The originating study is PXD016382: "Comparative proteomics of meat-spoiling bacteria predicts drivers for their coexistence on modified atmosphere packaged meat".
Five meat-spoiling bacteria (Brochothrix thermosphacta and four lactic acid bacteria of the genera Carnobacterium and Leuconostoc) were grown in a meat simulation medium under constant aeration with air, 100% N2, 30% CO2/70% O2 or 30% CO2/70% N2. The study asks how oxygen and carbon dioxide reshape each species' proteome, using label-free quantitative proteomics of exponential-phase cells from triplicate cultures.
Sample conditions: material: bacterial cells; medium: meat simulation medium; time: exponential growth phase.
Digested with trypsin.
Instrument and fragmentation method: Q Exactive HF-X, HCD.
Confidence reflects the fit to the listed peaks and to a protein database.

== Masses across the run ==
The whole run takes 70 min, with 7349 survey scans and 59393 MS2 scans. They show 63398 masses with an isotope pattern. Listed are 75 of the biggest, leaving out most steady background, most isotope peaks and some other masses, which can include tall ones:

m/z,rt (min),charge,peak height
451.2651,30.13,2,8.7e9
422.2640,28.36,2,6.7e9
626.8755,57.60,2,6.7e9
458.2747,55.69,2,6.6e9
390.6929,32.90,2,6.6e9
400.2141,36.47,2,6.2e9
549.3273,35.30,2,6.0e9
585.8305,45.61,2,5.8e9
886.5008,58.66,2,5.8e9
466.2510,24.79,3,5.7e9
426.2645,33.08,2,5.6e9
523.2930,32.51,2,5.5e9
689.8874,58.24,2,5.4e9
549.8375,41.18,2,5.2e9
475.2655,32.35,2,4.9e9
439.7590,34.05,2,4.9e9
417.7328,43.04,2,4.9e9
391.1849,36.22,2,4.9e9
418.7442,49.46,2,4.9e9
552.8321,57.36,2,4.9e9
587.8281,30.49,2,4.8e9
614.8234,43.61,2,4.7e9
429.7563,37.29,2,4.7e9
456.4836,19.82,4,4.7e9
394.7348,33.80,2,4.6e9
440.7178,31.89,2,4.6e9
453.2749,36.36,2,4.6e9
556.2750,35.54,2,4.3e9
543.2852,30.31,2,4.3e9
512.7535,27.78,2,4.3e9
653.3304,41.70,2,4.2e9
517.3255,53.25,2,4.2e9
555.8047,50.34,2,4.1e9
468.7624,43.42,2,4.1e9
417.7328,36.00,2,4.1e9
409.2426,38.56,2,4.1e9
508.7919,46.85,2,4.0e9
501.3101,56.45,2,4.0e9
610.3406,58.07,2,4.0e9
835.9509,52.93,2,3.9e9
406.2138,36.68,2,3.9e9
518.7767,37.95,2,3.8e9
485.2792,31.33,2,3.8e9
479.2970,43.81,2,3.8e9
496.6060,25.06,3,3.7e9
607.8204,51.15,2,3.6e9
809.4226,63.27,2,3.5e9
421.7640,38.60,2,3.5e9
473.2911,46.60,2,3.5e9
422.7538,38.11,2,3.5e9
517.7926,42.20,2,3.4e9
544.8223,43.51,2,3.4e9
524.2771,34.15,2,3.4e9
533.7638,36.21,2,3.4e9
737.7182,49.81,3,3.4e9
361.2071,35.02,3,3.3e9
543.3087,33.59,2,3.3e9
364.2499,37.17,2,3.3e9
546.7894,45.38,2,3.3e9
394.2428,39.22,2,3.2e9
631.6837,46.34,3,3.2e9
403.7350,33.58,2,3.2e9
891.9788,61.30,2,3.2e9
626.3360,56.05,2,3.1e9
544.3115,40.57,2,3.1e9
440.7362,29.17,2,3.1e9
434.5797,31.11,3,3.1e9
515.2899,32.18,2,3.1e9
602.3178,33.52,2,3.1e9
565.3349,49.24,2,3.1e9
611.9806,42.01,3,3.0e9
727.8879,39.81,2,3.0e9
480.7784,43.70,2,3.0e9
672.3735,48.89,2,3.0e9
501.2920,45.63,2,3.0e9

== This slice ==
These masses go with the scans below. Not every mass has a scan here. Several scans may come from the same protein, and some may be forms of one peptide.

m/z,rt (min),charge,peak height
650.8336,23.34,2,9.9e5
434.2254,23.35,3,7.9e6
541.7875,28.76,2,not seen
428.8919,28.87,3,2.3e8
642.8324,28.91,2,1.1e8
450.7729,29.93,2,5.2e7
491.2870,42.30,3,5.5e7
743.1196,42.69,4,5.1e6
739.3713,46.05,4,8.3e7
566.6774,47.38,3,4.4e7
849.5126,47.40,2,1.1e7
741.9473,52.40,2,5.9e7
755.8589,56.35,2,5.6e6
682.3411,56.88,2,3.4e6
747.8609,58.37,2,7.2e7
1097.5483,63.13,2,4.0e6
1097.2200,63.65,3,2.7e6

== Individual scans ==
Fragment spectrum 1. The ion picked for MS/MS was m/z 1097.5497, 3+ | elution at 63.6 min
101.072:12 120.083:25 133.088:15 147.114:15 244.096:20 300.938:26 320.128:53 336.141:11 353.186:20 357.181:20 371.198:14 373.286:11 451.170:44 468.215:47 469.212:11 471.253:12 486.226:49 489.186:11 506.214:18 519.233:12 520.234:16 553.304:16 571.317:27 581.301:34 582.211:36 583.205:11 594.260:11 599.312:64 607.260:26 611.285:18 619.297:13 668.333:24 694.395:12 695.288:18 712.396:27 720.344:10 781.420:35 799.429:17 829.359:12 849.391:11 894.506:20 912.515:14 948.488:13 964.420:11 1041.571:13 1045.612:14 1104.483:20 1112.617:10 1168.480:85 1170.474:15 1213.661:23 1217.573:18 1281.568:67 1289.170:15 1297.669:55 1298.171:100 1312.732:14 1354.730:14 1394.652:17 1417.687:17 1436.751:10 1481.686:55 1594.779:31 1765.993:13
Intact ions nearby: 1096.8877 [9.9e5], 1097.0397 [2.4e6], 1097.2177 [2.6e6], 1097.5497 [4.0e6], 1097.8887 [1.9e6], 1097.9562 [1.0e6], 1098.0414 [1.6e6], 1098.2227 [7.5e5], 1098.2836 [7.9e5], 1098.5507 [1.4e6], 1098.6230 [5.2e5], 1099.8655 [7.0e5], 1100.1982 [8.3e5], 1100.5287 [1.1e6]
Likeliest peptide: N[Deamidated]GFMMLPDGNNIMSPVSGIVTASDEHTVIIK as its M+2 isotope
Assignment confidence: 0.90
Source protein: Phosphotransferase system IIA component (C122C_0309, A0ABP2B257)
Annotation:
101.072 12 unknown
120.083 25 imm F
133.088 15 unknown
147.114 15 y1
244.096 20 unknown
300.938 26 unknown
320.128 53 b3
336.141 11 int(GFM)
353.186 20 unknown
357.181 20 unknown
371.198 14 int(SPVS)
373.286 11 y3
451.170 44 b4
468.215 47 unknown
469.212 11 unknown
471.253 12 unknown
486.226 49 unknown
489.186 11 unknown
506.214 18 unknown
519.233 12 unknown
520.234 16 unknown
553.304 16 unknown
571.317 27 unknown
581.301 34 unknown
582.211 36 b5
583.205 11 unknown
594.260 11 unknown
599.312 64 unknown
607.260 26 unknown
611.285 18 int(PDGNNI)
619.297 13 unknown
668.333 24 unknown
694.395 12 unknown
695.288 18 unknown
712.396 27 unknown
720.344 10 unknown
781.420 35 unknown
799.429 17 unknown
829.359 12 unknown
849.391 11 unknown
894.506 20 unknown
912.515 14 unknown
948.488 13 unknown
964.420 11 unknown
1041.571 13 y9
1045.612 14 unknown
1104.483 20 unknown
1112.617 10 y10
1168.480 85 unknown
1170.474 15 unknown
1213.661 23 y11
1217.573 18 unknown
1281.568 67 unknown
1289.170 15 y25-NH3^2
1297.669 55 y25^2
1298.171 100 y25^2 M+1
1312.732 14 y12
1354.730 14 unknown
1394.652 17 unknown
1417.687 17 unknown
1436.751 10 unknown
1481.686 55 unknown
1594.779 31 unknown
1765.993 13 y17

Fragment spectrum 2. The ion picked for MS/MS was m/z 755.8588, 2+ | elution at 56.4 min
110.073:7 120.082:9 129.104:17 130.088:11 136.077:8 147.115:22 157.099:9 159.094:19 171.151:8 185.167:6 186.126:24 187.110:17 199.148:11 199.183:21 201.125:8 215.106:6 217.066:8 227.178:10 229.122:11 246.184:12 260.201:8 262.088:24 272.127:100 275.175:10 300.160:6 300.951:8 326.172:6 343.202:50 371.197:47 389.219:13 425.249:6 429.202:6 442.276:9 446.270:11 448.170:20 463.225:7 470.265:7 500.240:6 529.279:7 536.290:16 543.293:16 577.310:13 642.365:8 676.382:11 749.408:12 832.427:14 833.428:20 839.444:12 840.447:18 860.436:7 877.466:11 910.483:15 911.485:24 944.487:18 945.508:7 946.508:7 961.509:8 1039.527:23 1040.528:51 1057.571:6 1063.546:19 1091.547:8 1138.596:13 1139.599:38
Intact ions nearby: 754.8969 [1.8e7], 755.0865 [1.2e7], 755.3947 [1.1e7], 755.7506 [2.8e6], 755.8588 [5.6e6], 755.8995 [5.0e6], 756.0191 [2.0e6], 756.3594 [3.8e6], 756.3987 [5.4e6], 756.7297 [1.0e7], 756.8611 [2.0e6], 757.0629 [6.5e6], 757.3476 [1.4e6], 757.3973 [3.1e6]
Likeliest peptide: M[Oxidation]NWWQNVFNQK
Assignment confidence: 0.99
Source protein: Phosphotransferase system IIA component (C122C_0309, A0ABP2B257)
Annotation:
110.073 7 unknown
120.082 9 imm F
129.104 17 y1-H2O
130.088 11 y1-NH3
136.077 8 unknown
147.115 22 y1
157.099 9 unknown
159.094 19 imm W
171.151 8 unknown
185.167 6 unknown
186.126 24 unknown
187.110 17 unknown
199.148 11 unknown
199.183 21 unknown
201.125 8 unknown
215.106 6 unknown
217.066 8 unknown
227.178 10 unknown
229.122 11 unknown
246.184 12 unknown
260.201 8 unknown
262.088 24 b2
272.127 100 unknown
275.175 10 y2
300.160 6 unknown
300.951 8 unknown
326.172 6 unknown
343.202 50 unknown
371.197 47 unknown
389.219 13 y3
425.249 6 unknown
429.202 6 unknown
442.276 9 unknown
446.270 11 unknown
448.170 20 b3
463.225 7 unknown
470.265 7 unknown
500.240 6 unknown
529.279 7 unknown
536.290 16 y4
543.293 16 unknown
577.310 13 unknown
642.365 8 unknown
676.382 11 unknown
749.408 12 y6
832.427 14 unknown
833.428 20 unknown
839.444 12 unknown
840.447 18 unknown
860.436 7 y7-NH3
877.466 11 y7
910.483 15 unknown
911.485 24 unknown
944.487 18 unknown
945.508 7 unknown
946.508 7 unknown
961.509 8 unknown
1039.527 23 unknown
1040.528 51 unknown
1057.571 6 unknown
1063.546 19 y8
1091.547 8 unknown
1138.596 13 unknown
1139.599 38 unknown

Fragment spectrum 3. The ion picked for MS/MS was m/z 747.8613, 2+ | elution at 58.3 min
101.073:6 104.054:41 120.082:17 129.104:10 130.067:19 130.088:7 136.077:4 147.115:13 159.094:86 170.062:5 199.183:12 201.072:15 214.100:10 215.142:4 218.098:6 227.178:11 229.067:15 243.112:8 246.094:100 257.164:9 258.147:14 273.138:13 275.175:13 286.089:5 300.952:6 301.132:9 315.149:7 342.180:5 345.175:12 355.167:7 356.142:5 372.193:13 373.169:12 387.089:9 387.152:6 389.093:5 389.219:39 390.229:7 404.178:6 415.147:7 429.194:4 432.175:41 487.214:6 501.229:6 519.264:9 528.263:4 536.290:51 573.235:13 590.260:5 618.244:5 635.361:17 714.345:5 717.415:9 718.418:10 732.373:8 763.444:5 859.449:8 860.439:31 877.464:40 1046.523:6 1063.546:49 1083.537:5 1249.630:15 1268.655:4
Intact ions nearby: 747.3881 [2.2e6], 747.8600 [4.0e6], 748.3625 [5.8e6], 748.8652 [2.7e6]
Relative to scan 2, this peptide measures about 15.99 Da lighter. Shared peaks include that scan's y1, y2, y3, y4, y7 and y8. Shifted by that mass: scan 2's b2 to 246.094, b3 to 432.175.
Likeliest peptide: MNWWQNVFNQK
Assignment confidence: 0.99
Source protein: Phosphotransferase system IIA component (C122C_0309, A0ABP2B257)
Annotation:
101.073 6 imm Q
104.054 41 imm M
120.082 17 imm F
129.104 10 y1-H2O
130.067 19 unknown
130.088 7 y1-NH3
136.077 4 unknown
147.115 13 y1
159.094 86 imm W
170.062 5 unknown
199.183 12 unknown
201.072 15 unknown
214.100 10 unknown
215.142 4 unknown
218.098 6 a2
227.178 11 unknown
229.067 15 b2-NH3
243.112 8 int(QN)
246.094 100 b2
257.164 9 y2-H2O
258.147 14 y2-NH3
273.138 13 int(NW-CO)
275.175 13 y2
286.089 5 unknown
300.952 6 unknown
301.132 9 int(NW)
315.149 7 int(WQ)
342.180 5 int(QNV)
345.175 12 int(WW-CO)
355.167 7 unknown
356.142 5 unknown
372.193 13 y3-NH3
373.169 12 int(WW)
387.089 9 unknown
387.152 6 unknown
389.093 5 unknown
389.219 39 y3
390.229 7 unknown
404.178 6 a3
415.147 7 b3-NH3
429.194 4 int(WQN)
432.175 41 b3
487.214 6 int(NWW)
501.229 6 int(WWQ)
519.264 9 y4-NH3
528.263 4 int(WQNV)
536.290 51 y4
573.235 13 unknown
590.260 5 unknown
618.244 5 unknown
635.361 17 y5
714.345 5 unknown
717.415 9 unknown
718.418 10 unknown
732.373 8 y6-NH3
763.444 5 unknown
859.449 8 unknown
860.439 31 y7-NH3
877.464 40 y7
1046.523 6 y8-NH3
1063.546 49 y8
1083.537 5 unknown
1249.630 15 y9
1268.655 4 unknown

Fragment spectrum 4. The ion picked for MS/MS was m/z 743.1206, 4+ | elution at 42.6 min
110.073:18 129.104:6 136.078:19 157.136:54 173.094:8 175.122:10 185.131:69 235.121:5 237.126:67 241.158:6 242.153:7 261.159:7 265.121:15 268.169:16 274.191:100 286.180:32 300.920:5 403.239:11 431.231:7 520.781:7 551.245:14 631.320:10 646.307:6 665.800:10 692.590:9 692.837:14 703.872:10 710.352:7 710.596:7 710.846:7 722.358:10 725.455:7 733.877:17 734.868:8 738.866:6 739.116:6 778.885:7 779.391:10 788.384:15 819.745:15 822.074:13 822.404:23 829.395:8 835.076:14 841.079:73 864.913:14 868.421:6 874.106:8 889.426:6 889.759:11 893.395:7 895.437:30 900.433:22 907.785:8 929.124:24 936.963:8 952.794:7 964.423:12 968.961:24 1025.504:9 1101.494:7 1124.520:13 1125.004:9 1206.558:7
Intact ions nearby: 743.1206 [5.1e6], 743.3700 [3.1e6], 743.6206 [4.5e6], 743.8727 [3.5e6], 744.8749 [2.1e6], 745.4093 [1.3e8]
Likeliest peptide: LATYGTGQQLHAGDLIGTAHAM[Oxidation]DQNDVR
Assignment confidence: 0.99
Source protein: Phosphotransferase system IIA component (C122C_0309, A0ABP2B257)
Annotation:
110.073 18 imm H
129.104 6 unknown
136.078 19 imm Y
157.136 54 a2
173.094 8 int(AT)
175.122 10 y1
185.131 69 b2
235.121 5 unknown
237.126 67 int(TY-CO)
241.158 6 unknown
242.153 7 int(QL)
261.159 7 unknown
265.121 15 int(TY)
268.169 16 b3-H2O
274.191 100 y2
286.180 32 b3
300.920 5 unknown
403.239 11 unknown
431.231 7 b4-H2O
520.781 7 unknown
551.245 14 y9^2
631.320 10 y5
646.307 6 y18^3
665.800 10 y12^2
692.590 9 unknown
692.837 14 unknown
703.872 10 unknown
710.352 7 unknown
710.596 7 unknown
710.846 7 unknown
722.358 10 y13^2
725.455 7 unknown
733.877 17 unknown
734.868 8 unknown
738.866 6 prec-NH3^4
739.116 6 prec-NH3^4 M+1
778.885 7 y14^2
779.391 10 y14^2 M+1
788.384 15 y22^3
819.745 15 unknown
822.074 13 y23^3
822.404 23 y23^3 M+1
829.395 8 y7-CH4SO
835.076 14 unknown
841.079 73 y24^3
864.913 14 y16^2
868.421 6 unknown
874.106 8 unknown
889.426 6 unknown
889.759 11 unknown
893.395 7 y7
895.437 30 y25^3
900.433 22 y17^2
907.785 8 unknown
929.124 24 y26^3
936.963 8 y18-CH4SO^2
952.794 7 y27^3
964.423 12 y8
968.961 24 y18^2
1025.504 9 y19^2
1101.494 7 y9
1124.520 13 unknown
1125.004 9 unknown
1206.558 7 unknown

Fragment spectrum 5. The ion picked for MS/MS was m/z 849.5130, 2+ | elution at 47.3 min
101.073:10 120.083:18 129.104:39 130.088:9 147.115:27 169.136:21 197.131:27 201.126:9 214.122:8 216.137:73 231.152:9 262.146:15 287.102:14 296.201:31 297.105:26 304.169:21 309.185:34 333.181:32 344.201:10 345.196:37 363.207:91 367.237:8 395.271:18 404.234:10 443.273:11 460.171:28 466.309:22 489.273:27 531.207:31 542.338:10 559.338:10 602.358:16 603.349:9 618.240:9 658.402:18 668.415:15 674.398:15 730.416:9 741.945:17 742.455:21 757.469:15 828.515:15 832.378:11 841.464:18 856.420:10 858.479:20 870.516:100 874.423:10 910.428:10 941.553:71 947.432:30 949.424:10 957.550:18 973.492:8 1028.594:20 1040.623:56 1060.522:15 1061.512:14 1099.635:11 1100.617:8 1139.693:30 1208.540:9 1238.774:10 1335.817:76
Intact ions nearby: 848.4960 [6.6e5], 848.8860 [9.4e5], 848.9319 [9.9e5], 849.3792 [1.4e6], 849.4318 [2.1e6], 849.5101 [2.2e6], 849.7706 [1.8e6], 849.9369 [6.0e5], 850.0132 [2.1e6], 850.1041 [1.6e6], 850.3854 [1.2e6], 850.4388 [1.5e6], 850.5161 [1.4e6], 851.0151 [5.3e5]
Likeliest peptide: SKFPVVVAPVTGQLQK
Assignment confidence: 0.90
Source protein: Phosphotransferase system IIA component (C122C_0309, A0ABP2B257)
Annotation:
101.073 10 imm Q
120.083 18 imm F
129.104 39 y1-H2O
130.088 9 y1-NH3
147.115 27 y1
169.136 21 int(PV-CO)
197.131 27 int(PV)
201.126 9 int(VT)
214.122 8 unknown
216.137 73 b2
231.152 9 unknown
262.146 15 unknown
287.102 14 unknown
296.201 31 int(PVV)
297.105 26 unknown
304.169 21 unknown
309.185 34 unknown
333.181 32 unknown
344.201 10 int(FPV)
345.196 37 b3-H2O
363.207 91 b3
367.237 8 int(VVAP)
395.271 18 int(PVVV)
404.234 10 unknown
443.273 11 int(FPVV)
460.171 28 unknown
466.309 22 int(PVVVA)
489.273 27 unknown
531.207 31 unknown
542.338 10 unknown
559.338 10 unknown
602.358 16 unknown
603.349 9 unknown
618.240 9 unknown
658.402 18 b6
668.415 15 y13^2
674.398 15 y6
730.416 9 unknown
741.945 17 y14^2
742.455 21 unknown
757.469 15 b7
828.515 15 b8
832.378 11 unknown
841.464 18 unknown
856.420 10 unknown
858.479 20 unknown
870.516 100 y8
874.423 10 unknown
910.428 10 unknown
941.553 71 y9
947.432 30 unknown
949.424 10 unknown
957.550 18 unknown
973.492 8 unknown
1028.594 20 unknown
1040.623 56 y10
1060.522 15 unknown
1061.512 14 unknown
1099.635 11 unknown
1100.617 8 unknown
1139.693 30 y11
1208.540 9 unknown
1238.774 10 y12
1335.817 76 y13

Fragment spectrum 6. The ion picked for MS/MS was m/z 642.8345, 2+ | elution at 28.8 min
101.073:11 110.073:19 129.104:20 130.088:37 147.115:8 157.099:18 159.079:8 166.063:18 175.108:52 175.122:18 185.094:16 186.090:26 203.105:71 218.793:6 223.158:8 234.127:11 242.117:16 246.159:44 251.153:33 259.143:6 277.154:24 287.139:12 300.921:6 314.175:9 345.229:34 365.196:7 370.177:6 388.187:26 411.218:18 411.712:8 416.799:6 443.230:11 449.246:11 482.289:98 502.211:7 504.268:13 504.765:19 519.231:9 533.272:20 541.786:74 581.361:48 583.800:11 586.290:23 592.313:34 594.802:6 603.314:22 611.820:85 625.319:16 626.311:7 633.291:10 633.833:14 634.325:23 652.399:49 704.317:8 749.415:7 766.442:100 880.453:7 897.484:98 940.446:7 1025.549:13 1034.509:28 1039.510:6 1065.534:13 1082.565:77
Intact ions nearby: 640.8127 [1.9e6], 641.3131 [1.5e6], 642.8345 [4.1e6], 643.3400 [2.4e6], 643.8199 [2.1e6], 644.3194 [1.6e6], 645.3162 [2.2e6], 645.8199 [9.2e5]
Likeliest peptide: TTGQMNAVHVAR
Assignment confidence: 0.99
Source protein: Phosphotransferase system IIA component (C122C_0309, A0ABP2B257)
Annotation:
101.073 11 imm Q
110.073 19 imm H
129.104 20 unknown
130.088 37 unknown
147.115 8 unknown
157.099 18 unknown
159.079 8 int(TG)
166.063 18 unknown
175.108 52 a2
175.122 18 y1
185.094 16 b2-H2O
186.090 26 int(GQ)
203.105 71 b2
218.793 6 unknown
223.158 8 unknown
234.127 11 unknown
242.117 16 b3-H2O
246.159 44 y2
251.153 33 unknown
259.143 6 unknown
277.154 24 unknown
287.139 12 int(TGQ)
300.921 6 unknown
314.175 9 unknown
345.229 34 y3
365.196 7 unknown
370.177 6 b4-H2O
388.187 26 b4
411.218 18 unknown
411.712 8 unknown
416.799 6 unknown
443.230 11 unknown
449.246 11 y8^2
482.289 98 y4
502.211 7 unknown
504.268 13 unknown
504.765 19 y9-NH3^2
519.231 9 b5
533.272 20 y10-NH3^2
541.786 74 y10^2
581.361 48 y5
583.800 11 y11-NH3^2
586.290 23 unknown
592.313 34 y11^2
594.802 6 unknown
603.314 22 unknown
611.820 85 unknown
625.319 16 unknown
626.311 7 unknown
633.291 10 unknown
633.833 14 prec-H2O^2
634.325 23 prec-NH3^2
652.399 49 y6
704.317 8 b7
749.415 7 y7-NH3
766.442 100 y7
880.453 7 y8-NH3
897.484 98 y8
940.446 7 b9
1025.549 13 y9
1034.509 28 unknown
1039.510 6 b10
1065.534 13 y10-NH3
1082.565 77 y10

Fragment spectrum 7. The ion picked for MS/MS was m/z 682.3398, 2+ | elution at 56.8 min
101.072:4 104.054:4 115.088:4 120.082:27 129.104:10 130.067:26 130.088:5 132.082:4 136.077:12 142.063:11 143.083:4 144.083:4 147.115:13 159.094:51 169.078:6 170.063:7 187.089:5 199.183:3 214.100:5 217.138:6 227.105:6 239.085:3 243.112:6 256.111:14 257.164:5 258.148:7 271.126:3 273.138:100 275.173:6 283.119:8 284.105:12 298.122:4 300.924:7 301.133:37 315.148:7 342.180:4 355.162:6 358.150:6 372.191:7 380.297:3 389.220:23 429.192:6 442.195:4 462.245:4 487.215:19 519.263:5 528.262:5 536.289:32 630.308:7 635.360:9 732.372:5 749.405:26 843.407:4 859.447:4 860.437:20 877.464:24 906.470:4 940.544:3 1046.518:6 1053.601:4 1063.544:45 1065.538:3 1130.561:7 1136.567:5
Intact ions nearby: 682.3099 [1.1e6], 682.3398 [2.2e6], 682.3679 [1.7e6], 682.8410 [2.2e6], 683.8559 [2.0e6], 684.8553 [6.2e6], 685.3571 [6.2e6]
Compared with scan 3, this peptide measures about 131.04 Da lighter. The peaks in common include that scan's y1, y2, y3, y4, y5, y7 and y8. Shifted by that mass: scan 3's b3 to 301.133 (b2 here).
Likeliest peptide: NWWQNVFNQK
Assignment confidence: 0.99
Source protein: Phosphotransferase system IIA component (C122C_0309, A0ABP2B257)
Annotation:
101.072 4 imm Q
104.054 4 unknown
115.088 4 unknown
120.082 27 imm F
129.104 10 y1-H2O
130.067 26 unknown
130.088 5 y1-NH3
132.082 4 unknown
136.077 12 unknown
142.063 11 unknown
143.083 4 unknown
144.083 4 unknown
147.115 13 y1
159.094 51 imm W
169.078 6 unknown
170.063 7 unknown
187.089 5 unknown
199.183 3 unknown
214.100 5 unknown
217.138 6 unknown
227.105 6 unknown
239.085 3 unknown
243.112 6 int(QN)
256.111 14 unknown
257.164 5 y2-H2O
258.148 7 y2-NH3
271.126 3 unknown
273.138 100 a2
275.173 6 y2
283.119 8 b2-H2O
284.105 12 b2-NH3
298.122 4 unknown
300.924 7 unknown
301.133 37 b2
315.148 7 int(WQ)
342.180 4 int(QNV)
355.162 6 unknown
358.150 6 unknown
372.191 7 y3-NH3
380.297 3 unknown
389.220 23 y3
429.192 6 int(WQN)
442.195 4 unknown
462.245 4 unknown
487.215 19 b3
519.263 5 y4-NH3
528.262 5 int(WQNV)
536.289 32 y4
630.308 7 unknown
635.360 9 y5
732.372 5 y6-NH3
749.405 26 y6
843.407 4 unknown
859.447 4 unknown
860.437 20 y7-NH3
877.464 24 y7
906.470 4 unknown
940.544 3 unknown
1046.518 6 y8-NH3
1053.601 4 unknown
1063.544 45 y8
1065.538 3 unknown
1130.561 7 unknown
1136.567 5 unknown

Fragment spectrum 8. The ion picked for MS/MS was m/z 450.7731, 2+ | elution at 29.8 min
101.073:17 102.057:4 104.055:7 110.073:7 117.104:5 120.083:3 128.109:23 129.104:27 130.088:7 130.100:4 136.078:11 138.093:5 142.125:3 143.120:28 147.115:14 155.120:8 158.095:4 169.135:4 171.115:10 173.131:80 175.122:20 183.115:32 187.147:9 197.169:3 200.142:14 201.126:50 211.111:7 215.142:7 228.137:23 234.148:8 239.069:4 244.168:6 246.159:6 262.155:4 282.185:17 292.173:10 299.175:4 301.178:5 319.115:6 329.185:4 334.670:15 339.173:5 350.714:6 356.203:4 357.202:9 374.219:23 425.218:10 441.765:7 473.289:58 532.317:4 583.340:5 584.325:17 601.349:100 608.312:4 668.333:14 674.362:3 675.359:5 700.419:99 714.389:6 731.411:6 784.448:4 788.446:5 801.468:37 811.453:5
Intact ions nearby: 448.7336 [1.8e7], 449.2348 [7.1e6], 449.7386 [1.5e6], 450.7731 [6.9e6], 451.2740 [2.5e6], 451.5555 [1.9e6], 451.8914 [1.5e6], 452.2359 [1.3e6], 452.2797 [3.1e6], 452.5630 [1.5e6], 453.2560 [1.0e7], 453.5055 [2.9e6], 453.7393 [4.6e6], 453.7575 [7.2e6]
Likeliest peptide: VTVQVQAR
Assignment confidence: 0.99
Source protein: Phosphotransferase system IIA component (C122C_0309, A0ABP2B257)
Annotation:
101.073 17 imm Q
102.057 4 unknown
104.055 7 unknown
110.073 7 unknown
117.104 5 unknown
120.083 3 unknown
128.109 23 unknown
129.104 27 unknown
130.088 7 unknown
130.100 4 unknown
136.078 11 unknown
138.093 5 unknown
142.125 3 unknown
143.120 28 unknown
147.115 14 unknown
155.120 8 unknown
158.095 4 y1-NH3
169.135 4 unknown
171.115 10 unknown
173.131 80 a2
175.122 20 y1
183.115 32 b2-H2O
187.147 9 unknown
197.169 3 unknown
200.142 14 int(VQ-CO)
201.126 50 b2
211.111 7 unknown
215.142 7 unknown
228.137 23 int(VQ)
234.148 8 unknown
239.069 4 unknown
244.168 6 unknown
246.159 6 y2
262.155 4 unknown
282.185 17 b3-H2O
292.173 10 unknown
299.175 4 int(VQA)
301.178 5 y5^2
319.115 6 unknown
329.185 4 int(TVQ)
334.670 15 unknown
339.173 5 unknown
350.714 6 y6^2
356.203 4 unknown
357.202 9 unknown
374.219 23 y3
425.218 10 unknown
441.765 7 prec-H2O^2
473.289 58 y4
532.317 4 unknown
583.340 5 unknown
584.325 17 y5-NH3
601.349 100 y5
608.312 4 unknown
668.333 14 unknown
674.362 3 unknown
675.359 5 unknown
700.419 99 y6
714.389 6 unknown
731.411 6 unknown
784.448 4 y7-NH3
788.446 5 unknown
801.468 37 y7
811.453 5 unknown

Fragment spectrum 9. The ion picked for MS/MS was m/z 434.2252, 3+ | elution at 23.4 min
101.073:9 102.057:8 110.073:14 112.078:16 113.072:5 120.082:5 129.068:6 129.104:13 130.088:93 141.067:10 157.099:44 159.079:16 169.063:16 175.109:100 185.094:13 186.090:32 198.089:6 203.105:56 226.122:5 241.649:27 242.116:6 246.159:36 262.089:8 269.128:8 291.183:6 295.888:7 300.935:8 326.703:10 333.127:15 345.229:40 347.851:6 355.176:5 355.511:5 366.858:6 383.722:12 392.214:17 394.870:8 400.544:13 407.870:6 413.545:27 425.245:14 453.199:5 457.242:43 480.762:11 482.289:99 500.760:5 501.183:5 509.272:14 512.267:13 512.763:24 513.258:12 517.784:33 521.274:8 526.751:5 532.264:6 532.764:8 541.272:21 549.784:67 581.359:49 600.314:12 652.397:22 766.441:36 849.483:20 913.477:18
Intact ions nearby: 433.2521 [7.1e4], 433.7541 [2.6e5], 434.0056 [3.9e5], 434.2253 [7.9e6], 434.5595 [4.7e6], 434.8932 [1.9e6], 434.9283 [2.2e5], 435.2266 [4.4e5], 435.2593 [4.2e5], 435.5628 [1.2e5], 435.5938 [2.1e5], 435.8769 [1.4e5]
Against scan 6, this peptide measures about 16.00 Da heavier. Shared peaks include scan 6's b2, y2, y3, y4, y5, y6 and y7. Moved by the same mass, divided by the ion's charge: that scan's y8 to 913.477, y8^2 to 457.242, y10^2 to 549.784, y11^2 to 600.314.
Likeliest peptide: TTGQM[Oxidation]NAVHVAR
Assignment confidence: 0.99
Source protein: Phosphotransferase system IIA component (C122C_0309, A0ABP2B257)
Annotation:
101.073 9 imm Q
102.057 8 unknown
110.073 14 imm H
112.078 16 unknown
113.072 5 unknown
120.082 5 unknown
129.068 6 unknown
129.104 13 unknown
130.088 93 unknown
141.067 10 int(TG-H2O)
157.099 44 unknown
159.079 16 int(TG)
169.063 16 unknown
175.109 100 a2
185.094 13 b2-H2O
186.090 32 int(GQ)
198.089 6 unknown
203.105 56 b2
226.122 5 unknown
241.649 27 y4^2
242.116 6 b3-H2O
246.159 36 y2
262.089 8 int(M[Oxidation]N)
269.128 8 unknown
291.183 6 y5^2
295.888 7 unknown
300.935 8 unknown
326.703 10 y6^2
333.127 15 int(GQM[Oxidation])
345.229 40 y3
347.851 6 y9^3
355.176 5 unknown
355.511 5 unknown
366.858 6 y10^3
383.722 12 y7^2
392.214 17 unknown
394.870 8 unknown
400.544 13 y11^3
407.870 6 unknown
413.545 27 unknown
425.245 14 y8-CH4SO^2
453.199 5 unknown
457.242 43 y8^2
480.762 11 unknown
482.289 99 y4
500.760 5 unknown
501.183 5 unknown
509.272 14 unknown
512.267 13 unknown
512.763 24 y9-NH3^2
513.258 12 unknown
517.784 33 y10-CH4SO^2
521.274 8 y9^2
526.751 5 unknown
532.264 6 unknown
532.764 8 unknown
541.272 21 y10-NH3^2
549.784 67 y10^2
581.359 49 y5
600.314 12 y11^2
652.397 22 y6
766.441 36 y7
849.483 20 y8-CH4SO
913.477 18 y8

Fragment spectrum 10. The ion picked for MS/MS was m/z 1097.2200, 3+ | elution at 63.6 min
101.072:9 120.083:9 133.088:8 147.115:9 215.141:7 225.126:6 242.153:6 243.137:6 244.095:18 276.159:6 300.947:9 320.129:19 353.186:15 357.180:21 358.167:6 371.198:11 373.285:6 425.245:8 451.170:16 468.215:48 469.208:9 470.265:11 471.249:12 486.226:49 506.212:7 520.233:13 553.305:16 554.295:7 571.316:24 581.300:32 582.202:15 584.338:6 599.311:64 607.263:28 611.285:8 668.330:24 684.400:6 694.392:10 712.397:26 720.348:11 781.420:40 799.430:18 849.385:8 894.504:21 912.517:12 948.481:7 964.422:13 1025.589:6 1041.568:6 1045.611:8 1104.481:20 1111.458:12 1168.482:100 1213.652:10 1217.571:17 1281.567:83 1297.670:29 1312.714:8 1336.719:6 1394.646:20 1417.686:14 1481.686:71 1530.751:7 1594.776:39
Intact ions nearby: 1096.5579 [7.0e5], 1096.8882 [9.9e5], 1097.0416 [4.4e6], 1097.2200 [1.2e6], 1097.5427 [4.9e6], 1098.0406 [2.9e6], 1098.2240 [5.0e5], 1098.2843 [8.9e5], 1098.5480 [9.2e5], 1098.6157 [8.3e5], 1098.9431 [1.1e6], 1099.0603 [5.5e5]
Likeliest peptide: N[Deamidated]GFMMLPDGNNIMSPVSGIVTASDEHTVIIK as its M+1 isotope
Assignment confidence: 0.75
Source protein: Phosphotransferase system IIA component (C122C_0309, A0ABP2B257), if the peptide is right
Annotation:
101.072 9 unknown
120.083 9 imm F
133.088 8 unknown
147.115 9 y1
215.141 7 unknown
225.126 6 unknown
242.153 6 unknown
243.137 6 unknown
244.095 18 unknown
276.159 6 unknown
300.947 9 unknown
320.129 19 b3
353.186 15 unknown
357.180 21 unknown
358.167 6 unknown
371.198 11 unknown
373.285 6 y3
425.245 8 unknown
451.170 16 b4
468.215 48 unknown
469.208 9 unknown
470.265 11 unknown
471.249 12 unknown
486.226 49 unknown
506.212 7 unknown
520.233 13 unknown
553.305 16 unknown
554.295 7 unknown
571.316 24 unknown
581.300 32 unknown
582.202 15 b5
584.338 6 unknown
599.311 64 unknown
607.263 28 unknown
611.285 8 unknown
668.330 24 unknown
684.400 6 unknown
694.392 10 unknown
712.397 26 unknown
720.348 11 unknown
781.420 40 unknown
799.430 18 unknown
849.385 8 unknown
894.504 21 unknown
912.517 12 unknown
948.481 7 unknown
964.422 13 unknown
1025.589 6 unknown
1041.568 6 y9
1045.611 8 unknown
1104.481 20 unknown
1111.458 12 unknown
1168.482 100 unknown
1213.652 10 y11
1217.571 17 unknown
1281.567 83 unknown
1297.670 29 y25^2
1312.714 8 y12
1336.719 6 unknown
1394.646 20 unknown
1417.686 14 unknown
1481.686 71 unknown
1530.751 7 unknown
1594.776 39 unknown

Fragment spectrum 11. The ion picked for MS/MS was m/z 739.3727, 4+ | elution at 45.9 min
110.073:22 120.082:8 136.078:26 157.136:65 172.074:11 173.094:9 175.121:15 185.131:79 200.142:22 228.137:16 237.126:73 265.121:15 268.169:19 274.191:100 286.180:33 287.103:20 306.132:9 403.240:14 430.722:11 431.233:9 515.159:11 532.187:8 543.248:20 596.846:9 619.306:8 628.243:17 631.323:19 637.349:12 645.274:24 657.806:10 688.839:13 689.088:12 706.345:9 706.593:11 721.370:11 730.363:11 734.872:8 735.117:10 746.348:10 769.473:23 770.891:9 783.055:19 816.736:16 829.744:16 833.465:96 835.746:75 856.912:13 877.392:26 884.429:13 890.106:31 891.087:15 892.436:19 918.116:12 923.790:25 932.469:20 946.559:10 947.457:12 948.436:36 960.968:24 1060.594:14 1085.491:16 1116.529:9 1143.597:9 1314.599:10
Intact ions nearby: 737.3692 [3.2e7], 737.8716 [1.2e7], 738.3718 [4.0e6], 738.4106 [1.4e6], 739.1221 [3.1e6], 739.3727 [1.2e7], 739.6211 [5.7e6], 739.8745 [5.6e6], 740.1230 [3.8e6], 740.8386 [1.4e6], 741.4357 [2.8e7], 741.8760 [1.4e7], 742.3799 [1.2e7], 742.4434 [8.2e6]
Likeliest peptide: LATYGTGQQLHAGDLIGTAHAMDQNDVR as its M+1 isotope
Assignment confidence: 0.98
Source protein: Phosphotransferase system IIA component (C122C_0309, A0ABP2B257)
Annotation:
110.073 22 imm H
120.082 8 unknown
136.078 26 imm Y
157.136 65 a2
172.074 11 unknown
173.094 9 int(AT)
175.121 15 y1
185.131 79 b2
200.142 22 unknown
228.137 16 unknown
237.126 73 int(TY-CO)
265.121 15 int(TY)
268.169 19 b3-H2O
274.191 100 y2
286.180 33 b3
287.103 20 unknown
306.132 9 unknown
403.240 14 unknown
430.722 11 unknown
431.233 9 b4-H2O
515.159 11 unknown
532.187 8 unknown
543.248 20 y9^2
596.846 9 unknown
619.306 8 unknown
628.243 17 unknown
631.323 19 y5
637.349 12 unknown
645.274 24 unknown
657.806 10 y12^2
688.839 13 unknown
689.088 12 unknown
706.345 9 unknown
706.593 11 unknown
721.370 11 y20^3
730.363 11 unknown
734.872 8 prec-NH3^4
735.117 10 prec-NH3^4 M+1
746.348 10 y6
769.473 23 unknown
770.891 9 y14^2
783.055 19 y22^3
816.736 16 y23^3
829.744 16 unknown
833.465 96 unknown
835.746 75 y24^3
856.912 13 y16^2
877.392 26 y7
884.429 13 unknown
890.106 31 y25^3
891.087 15 unknown
892.436 19 y17^2
918.116 12 unknown
923.790 25 y26^3
932.469 20 unknown
946.559 10 unknown
947.457 12 y27^3
948.436 36 y8
960.968 24 y18^2
1060.594 14 unknown
1085.491 16 y9
1116.529 9 unknown
1143.597 9 unknown
1314.599 10 y12

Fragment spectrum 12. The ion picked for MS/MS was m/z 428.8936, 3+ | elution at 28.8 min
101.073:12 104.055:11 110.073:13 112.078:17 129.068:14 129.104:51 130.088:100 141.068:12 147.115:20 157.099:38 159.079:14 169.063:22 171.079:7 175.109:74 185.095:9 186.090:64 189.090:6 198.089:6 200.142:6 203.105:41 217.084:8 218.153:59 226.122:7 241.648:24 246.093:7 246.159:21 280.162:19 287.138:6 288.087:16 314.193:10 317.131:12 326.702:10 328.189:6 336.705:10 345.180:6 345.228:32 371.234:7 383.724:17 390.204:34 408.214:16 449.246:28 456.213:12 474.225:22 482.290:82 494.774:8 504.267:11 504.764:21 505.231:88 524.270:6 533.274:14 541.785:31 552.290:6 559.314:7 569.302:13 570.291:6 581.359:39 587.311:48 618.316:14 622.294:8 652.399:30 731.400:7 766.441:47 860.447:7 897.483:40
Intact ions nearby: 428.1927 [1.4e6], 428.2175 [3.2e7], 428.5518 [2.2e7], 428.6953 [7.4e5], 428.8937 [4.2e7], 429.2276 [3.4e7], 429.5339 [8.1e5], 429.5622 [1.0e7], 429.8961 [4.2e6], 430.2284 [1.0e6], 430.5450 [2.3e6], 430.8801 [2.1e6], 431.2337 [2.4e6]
Same neutral mass as scan 6, at another charge and at about the same time. Recurring here: that scan's y3, y4, y5, y6, y7, y8, y8^2 and y10^2.
Likeliest peptide: TTGQMNAVHVAR
Assignment confidence: 0.99
Source protein: Phosphotransferase system IIA component (C122C_0309, A0ABP2B257)
Annotation:
101.073 12 imm Q
104.055 11 imm M
110.073 13 imm H
112.078 17 unknown
129.068 14 unknown
129.104 51 unknown
130.088 100 unknown
141.068 12 unknown
147.115 20 unknown
157.099 38 unknown
159.079 14 unknown
169.063 22 unknown
171.079 7 unknown
175.109 74 a2
185.095 9 b2-H2O
186.090 64 unknown
189.090 6 unknown
198.089 6 unknown
200.142 6 unknown
203.105 41 b2
217.084 8 unknown
218.153 59 unknown
226.122 7 unknown
241.648 24 y4^2
246.093 7 unknown
246.159 21 y2
280.162 19 unknown
287.138 6 int(TGQ)
288.087 16 unknown
314.193 10 unknown
317.131 12 int(GQM)
326.702 10 y6^2
328.189 6 unknown
336.705 10 unknown
345.180 6 unknown
345.228 32 y3
371.234 7 unknown
383.724 17 y7^2
390.204 34 unknown
408.214 16 unknown
449.246 28 y8^2
456.213 12 unknown
474.225 22 unknown
482.290 82 y4
494.774 8 unknown
504.267 11 unknown
504.764 21 y9-NH3^2
505.231 88 unknown
524.270 6 unknown
533.274 14 y10-NH3^2
541.785 31 y10^2
552.290 6 unknown
559.314 7 unknown
569.302 13 unknown
570.291 6 unknown
581.359 39 y5
587.311 48 unknown
618.316 14 unknown
622.294 8 unknown
652.399 30 y6
731.400 7 unknown
766.441 47 y7
860.447 7 unknown
897.483 40 y8

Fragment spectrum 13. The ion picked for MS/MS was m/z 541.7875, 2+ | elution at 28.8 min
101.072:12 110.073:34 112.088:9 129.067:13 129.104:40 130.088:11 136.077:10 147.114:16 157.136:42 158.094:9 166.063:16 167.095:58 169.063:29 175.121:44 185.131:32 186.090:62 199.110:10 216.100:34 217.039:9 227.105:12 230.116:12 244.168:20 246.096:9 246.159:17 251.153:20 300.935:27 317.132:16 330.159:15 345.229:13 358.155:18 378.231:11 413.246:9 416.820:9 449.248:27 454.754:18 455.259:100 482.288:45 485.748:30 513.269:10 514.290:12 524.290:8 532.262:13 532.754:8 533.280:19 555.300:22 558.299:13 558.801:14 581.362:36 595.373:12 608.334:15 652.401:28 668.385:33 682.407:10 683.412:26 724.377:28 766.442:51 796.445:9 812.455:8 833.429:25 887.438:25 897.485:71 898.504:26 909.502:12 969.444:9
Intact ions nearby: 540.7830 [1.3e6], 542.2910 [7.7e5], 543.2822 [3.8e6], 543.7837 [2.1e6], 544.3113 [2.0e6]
Relative to scan 6, this peptide measures about 202.09 Da lighter. Recurring here: that scan's y2, y3, y4, y5, y6, y7, y8 and y8^2. Moved by the same mass: scan 6's b4 to 186.090 (b2 here), b5 to 317.132 (b3 here).
Likeliest peptide: GQMNAVHVAR
Assignment confidence: 0.99
Source protein: Phosphotransferase system IIA component (C122C_0309, A0ABP2B257)
Annotation:
101.072 12 imm Q
110.073 34 imm H
112.088 9 imm R-NH3
129.067 13 unknown
129.104 40 unknown
130.088 11 unknown
136.077 10 unknown
147.114 16 unknown
157.136 42 unknown
158.094 9 a2
166.063 16 unknown
167.095 58 unknown
169.063 29 b2-NH3
175.121 44 y1
185.131 32 unknown
186.090 62 b2
199.110 10 unknown
216.100 34 unknown
217.039 9 unknown
227.105 12 unknown
230.116 12 unknown
244.168 20 unknown
246.096 9 unknown
246.159 17 y2
251.153 20 unknown
300.935 27 unknown
317.132 16 b3
330.159 15 unknown
345.229 13 y3
358.155 18 unknown
378.231 11 unknown
413.246 9 unknown
416.820 9 unknown
449.248 27 y8^2
454.754 18 unknown
455.259 100 unknown
482.288 45 y4
485.748 30 unknown
513.269 10 y9^2
514.290 12 unknown
524.290 8 unknown
532.262 13 unknown
532.754 8 unknown
533.280 19 prec-NH3^2
555.300 22 unknown
558.299 13 unknown
558.801 14 unknown
581.362 36 y5
595.373 12 unknown
608.334 15 unknown
652.401 28 y6
668.385 33 unknown
682.407 10 unknown
683.412 26 unknown
724.377 28 unknown
766.442 51 y7
796.445 9 unknown
812.455 8 unknown
833.429 25 unknown
887.438 25 unknown
897.485 71 y8
898.504 26 unknown
909.502 12 unknown
969.444 9 unknown

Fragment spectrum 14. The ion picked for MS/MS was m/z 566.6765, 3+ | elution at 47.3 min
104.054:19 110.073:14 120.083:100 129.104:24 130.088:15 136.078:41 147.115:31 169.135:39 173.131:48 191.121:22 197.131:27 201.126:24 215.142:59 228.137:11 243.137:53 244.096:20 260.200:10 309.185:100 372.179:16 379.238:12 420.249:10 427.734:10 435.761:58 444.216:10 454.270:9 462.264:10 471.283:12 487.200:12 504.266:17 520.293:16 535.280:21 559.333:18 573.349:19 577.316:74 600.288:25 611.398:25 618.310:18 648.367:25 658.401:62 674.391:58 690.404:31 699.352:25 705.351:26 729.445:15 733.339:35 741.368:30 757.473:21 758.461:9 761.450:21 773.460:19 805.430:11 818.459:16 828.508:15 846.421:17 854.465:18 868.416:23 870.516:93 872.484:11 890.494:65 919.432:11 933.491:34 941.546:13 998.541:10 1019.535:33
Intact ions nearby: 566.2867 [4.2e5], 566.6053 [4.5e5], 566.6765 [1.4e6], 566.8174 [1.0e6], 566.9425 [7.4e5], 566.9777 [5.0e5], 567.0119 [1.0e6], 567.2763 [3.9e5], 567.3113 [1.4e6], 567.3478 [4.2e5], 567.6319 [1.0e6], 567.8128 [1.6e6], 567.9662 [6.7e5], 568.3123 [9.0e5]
The same neutral mass as scan 5, at another charge and at about the same time. Recurring here: scan 5's b6, b7, b8, y1, y6, y8 and y9.
Likeliest peptide: SKFPVVVAPVTGQLQK
Assignment confidence: 0.90
Source protein: Phosphotransferase system IIA component (C122C_0309, A0ABP2B257)
Annotation:
104.054 19 unknown
110.073 14 unknown
120.083 100 imm F
129.104 24 y1-H2O
130.088 15 y1-NH3
136.078 41 unknown
147.115 31 y1
169.135 39 unknown
173.131 48 unknown
191.121 22 unknown
197.131 27 unknown
201.126 24 unknown
215.142 59 unknown
228.137 11 unknown
243.137 53 unknown
244.096 20 unknown
260.200 10 unknown
309.185 100 unknown
372.179 16 unknown
379.238 12 b7^2
420.249 10 unknown
427.734 10 unknown
435.761 58 y8^2
444.216 10 unknown
454.270 9 unknown
462.264 10 unknown
471.283 12 y9^2
487.200 12 unknown
504.266 17 unknown
520.293 16 unknown
535.280 21 unknown
559.333 18 b5
573.349 19 y5
577.316 74 unknown
600.288 25 unknown
611.398 25 unknown
618.310 18 unknown
648.367 25 unknown
658.401 62 b6
674.391 58 y6
690.404 31 unknown
699.352 25 unknown
705.351 26 unknown
729.445 15 unknown
733.339 35 unknown
741.368 30 unknown
757.473 21 b7
758.461 9 unknown
761.450 21 unknown
773.460 19 y7
805.430 11 unknown
818.459 16 unknown
828.508 15 b8
846.421 17 unknown
854.465 18 unknown
868.416 23 unknown
870.516 93 y8
872.484 11 unknown
890.494 65 unknown
919.432 11 unknown
933.491 34 unknown
941.546 13 y9
998.541 10 unknown
1019.535 33 unknown
Another precursor seems to contribute: IEELLDTTAK, 2+, precursor 566.81. Ions: b2 243.137, b3 372.179, y4 420.249, y5 535.280, y6 648.367, y7 761.450, y8 890.494, y9 1019.535

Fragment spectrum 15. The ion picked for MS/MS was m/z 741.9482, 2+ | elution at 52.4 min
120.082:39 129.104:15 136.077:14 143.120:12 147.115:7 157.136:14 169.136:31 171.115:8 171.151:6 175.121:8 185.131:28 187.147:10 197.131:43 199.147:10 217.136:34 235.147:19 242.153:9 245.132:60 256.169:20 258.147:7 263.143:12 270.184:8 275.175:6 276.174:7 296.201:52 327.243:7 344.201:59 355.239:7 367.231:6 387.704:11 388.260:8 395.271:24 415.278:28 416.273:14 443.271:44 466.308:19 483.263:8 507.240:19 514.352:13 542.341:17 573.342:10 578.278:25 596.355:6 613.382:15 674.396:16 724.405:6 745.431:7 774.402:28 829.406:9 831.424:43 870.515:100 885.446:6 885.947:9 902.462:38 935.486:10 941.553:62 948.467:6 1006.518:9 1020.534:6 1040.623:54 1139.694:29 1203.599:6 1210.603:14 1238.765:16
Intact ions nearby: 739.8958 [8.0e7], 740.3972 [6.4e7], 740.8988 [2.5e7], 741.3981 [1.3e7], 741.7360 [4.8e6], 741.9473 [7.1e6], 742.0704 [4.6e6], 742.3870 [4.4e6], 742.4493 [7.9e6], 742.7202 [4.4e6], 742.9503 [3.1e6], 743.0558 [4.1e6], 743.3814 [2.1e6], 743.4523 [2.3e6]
Relative to scan 14, the neutral mass is about 215.13 Da lighter. Shared peaks include that scan's y1, y5, y6, y8 and y9. Shifted by that mass: scan 14's b5 to 344.201 (b3 here), b6 to 443.271 (b4 here), b7 to 542.341 (b5 here), b8 to 613.382 (b6 here).
Likeliest peptide: FPVVVAPVTGQLQK
Assignment confidence: 0.99
Source protein: Phosphotransferase system IIA component (C122C_0309, A0ABP2B257)
Annotation:
120.082 39 imm F
129.104 15 y1-H2O
136.077 14 unknown
143.120 12 int(VA-CO)
147.115 7 y1
157.136 14 unknown
169.136 31 int(PV-CO)
171.115 8 int(VA)
171.151 6 int(VV-CO)
175.121 8 unknown
185.131 28 unknown
187.147 10 unknown
197.131 43 int(PV)
199.147 10 int(VV)
217.136 34 a2
235.147 19 unknown
242.153 9 int(QL)
245.132 60 b2
256.169 20 unknown
258.147 7 y2-NH3
263.143 12 unknown
270.184 8 int(VVA)
275.175 6 y2
276.174 7 unknown
296.201 52 int(PVV)
327.243 7 unknown
344.201 59 b3
355.239 7 unknown
367.231 6 unknown
387.704 11 unknown
388.260 8 y3
395.271 24 int(PVVV)
415.278 28 a4
416.273 14 unknown
443.271 44 b4
466.308 19 int(PVVVA)
483.263 8 int(PVTGQ)
507.240 19 unknown
514.352 13 unknown
542.341 17 b5
573.342 10 y5
578.278 25 unknown
596.355 6 unknown
613.382 15 b6
674.396 16 y6
724.405 6 unknown
745.431 7 unknown
774.402 28 unknown
829.406 9 unknown
831.424 43 unknown
870.515 100 y8
885.446 6 unknown
885.947 9 unknown
902.462 38 unknown
935.486 10 unknown
941.553 62 y9
948.467 6 unknown
1006.518 9 unknown
1020.534 6 unknown
1040.623 54 y10
1139.694 29 y11
1203.599 6 unknown
1210.603 14 unknown
1238.765 16 y12
Another precursor seems to contribute: IAAVVLSTQHDEDVTLDQLR, 3+, precursor 741.74. Ions: y1 175.121, b2 185.131, b3 256.169, b4 355.239, y6 745.431, y10 1203.599

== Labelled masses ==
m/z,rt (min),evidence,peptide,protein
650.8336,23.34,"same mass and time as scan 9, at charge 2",TTGQM[Oxidation]NAVHVAR,Phosphotransferase system IIA component (A0ABP2B257)
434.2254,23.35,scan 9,TTGQM[Oxidation]NAVHVAR,Phosphotransferase system IIA component (A0ABP2B257)
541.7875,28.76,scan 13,GQMNAVHVAR,Phosphotransferase system IIA component (A0ABP2B257)
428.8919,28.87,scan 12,TTGQMNAVHVAR,Phosphotransferase system IIA component (A0ABP2B257)
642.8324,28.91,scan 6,TTGQMNAVHVAR,Phosphotransferase system IIA component (A0ABP2B257)
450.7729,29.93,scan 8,VTVQVQAR,Phosphotransferase system IIA component (A0ABP2B257)
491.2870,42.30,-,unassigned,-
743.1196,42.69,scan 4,LATYGTGQQLHAGDLIGTAHAM[Oxidation]DQNDVR,Phosphotransferase system IIA component (A0ABP2B257)
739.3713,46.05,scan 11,LATYGTGQQLHAGDLIGTAHAMDQNDVR as its M+1 isotope,Phosphotransferase system IIA component (A0ABP2B257)
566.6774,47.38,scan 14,SKFPVVVAPVTGQLQK,Phosphotransferase system IIA component (A0ABP2B257)
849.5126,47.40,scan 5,SKFPVVVAPVTGQLQK,Phosphotransferase system IIA component (A0ABP2B257)
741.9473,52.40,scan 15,FPVVVAPVTGQLQK,Phosphotransferase system IIA component (A0ABP2B257)
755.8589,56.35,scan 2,M[Oxidation]NWWQNVFNQK,Phosphotransferase system IIA component (A0ABP2B257)
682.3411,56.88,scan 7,NWWQNVFNQK,Phosphotransferase system IIA component (A0ABP2B257)
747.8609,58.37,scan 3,MNWWQNVFNQK,Phosphotransferase system IIA component (A0ABP2B257)
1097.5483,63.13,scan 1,N[Deamidated]GFMMLPDGNNIMSPVSGIVTASDEHTVIIK as its M+2 isotope,Phosphotransferase system IIA component (A0ABP2B257)
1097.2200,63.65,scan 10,N[Deamidated]GFMMLPDGNNIMSPVSGIVTASDEHTVIIK as its M+1 isotope (uncertain),"Phosphotransferase system IIA component (A0ABP2B257), if the peptide is right"

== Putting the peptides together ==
- Scans 1, 2, 3, 4, 5, 6, 7, 8, 9, 11, 12, 13, 14 and 15: 9 peptides of Phosphotransferase system IIA component (C122C_0309, A0ABP2B257). These scans cover residues 1-11, 19-30, 32-47, 59-89, 96-103 and 112-139 of its 173 residues. Scan 10 may belong here too.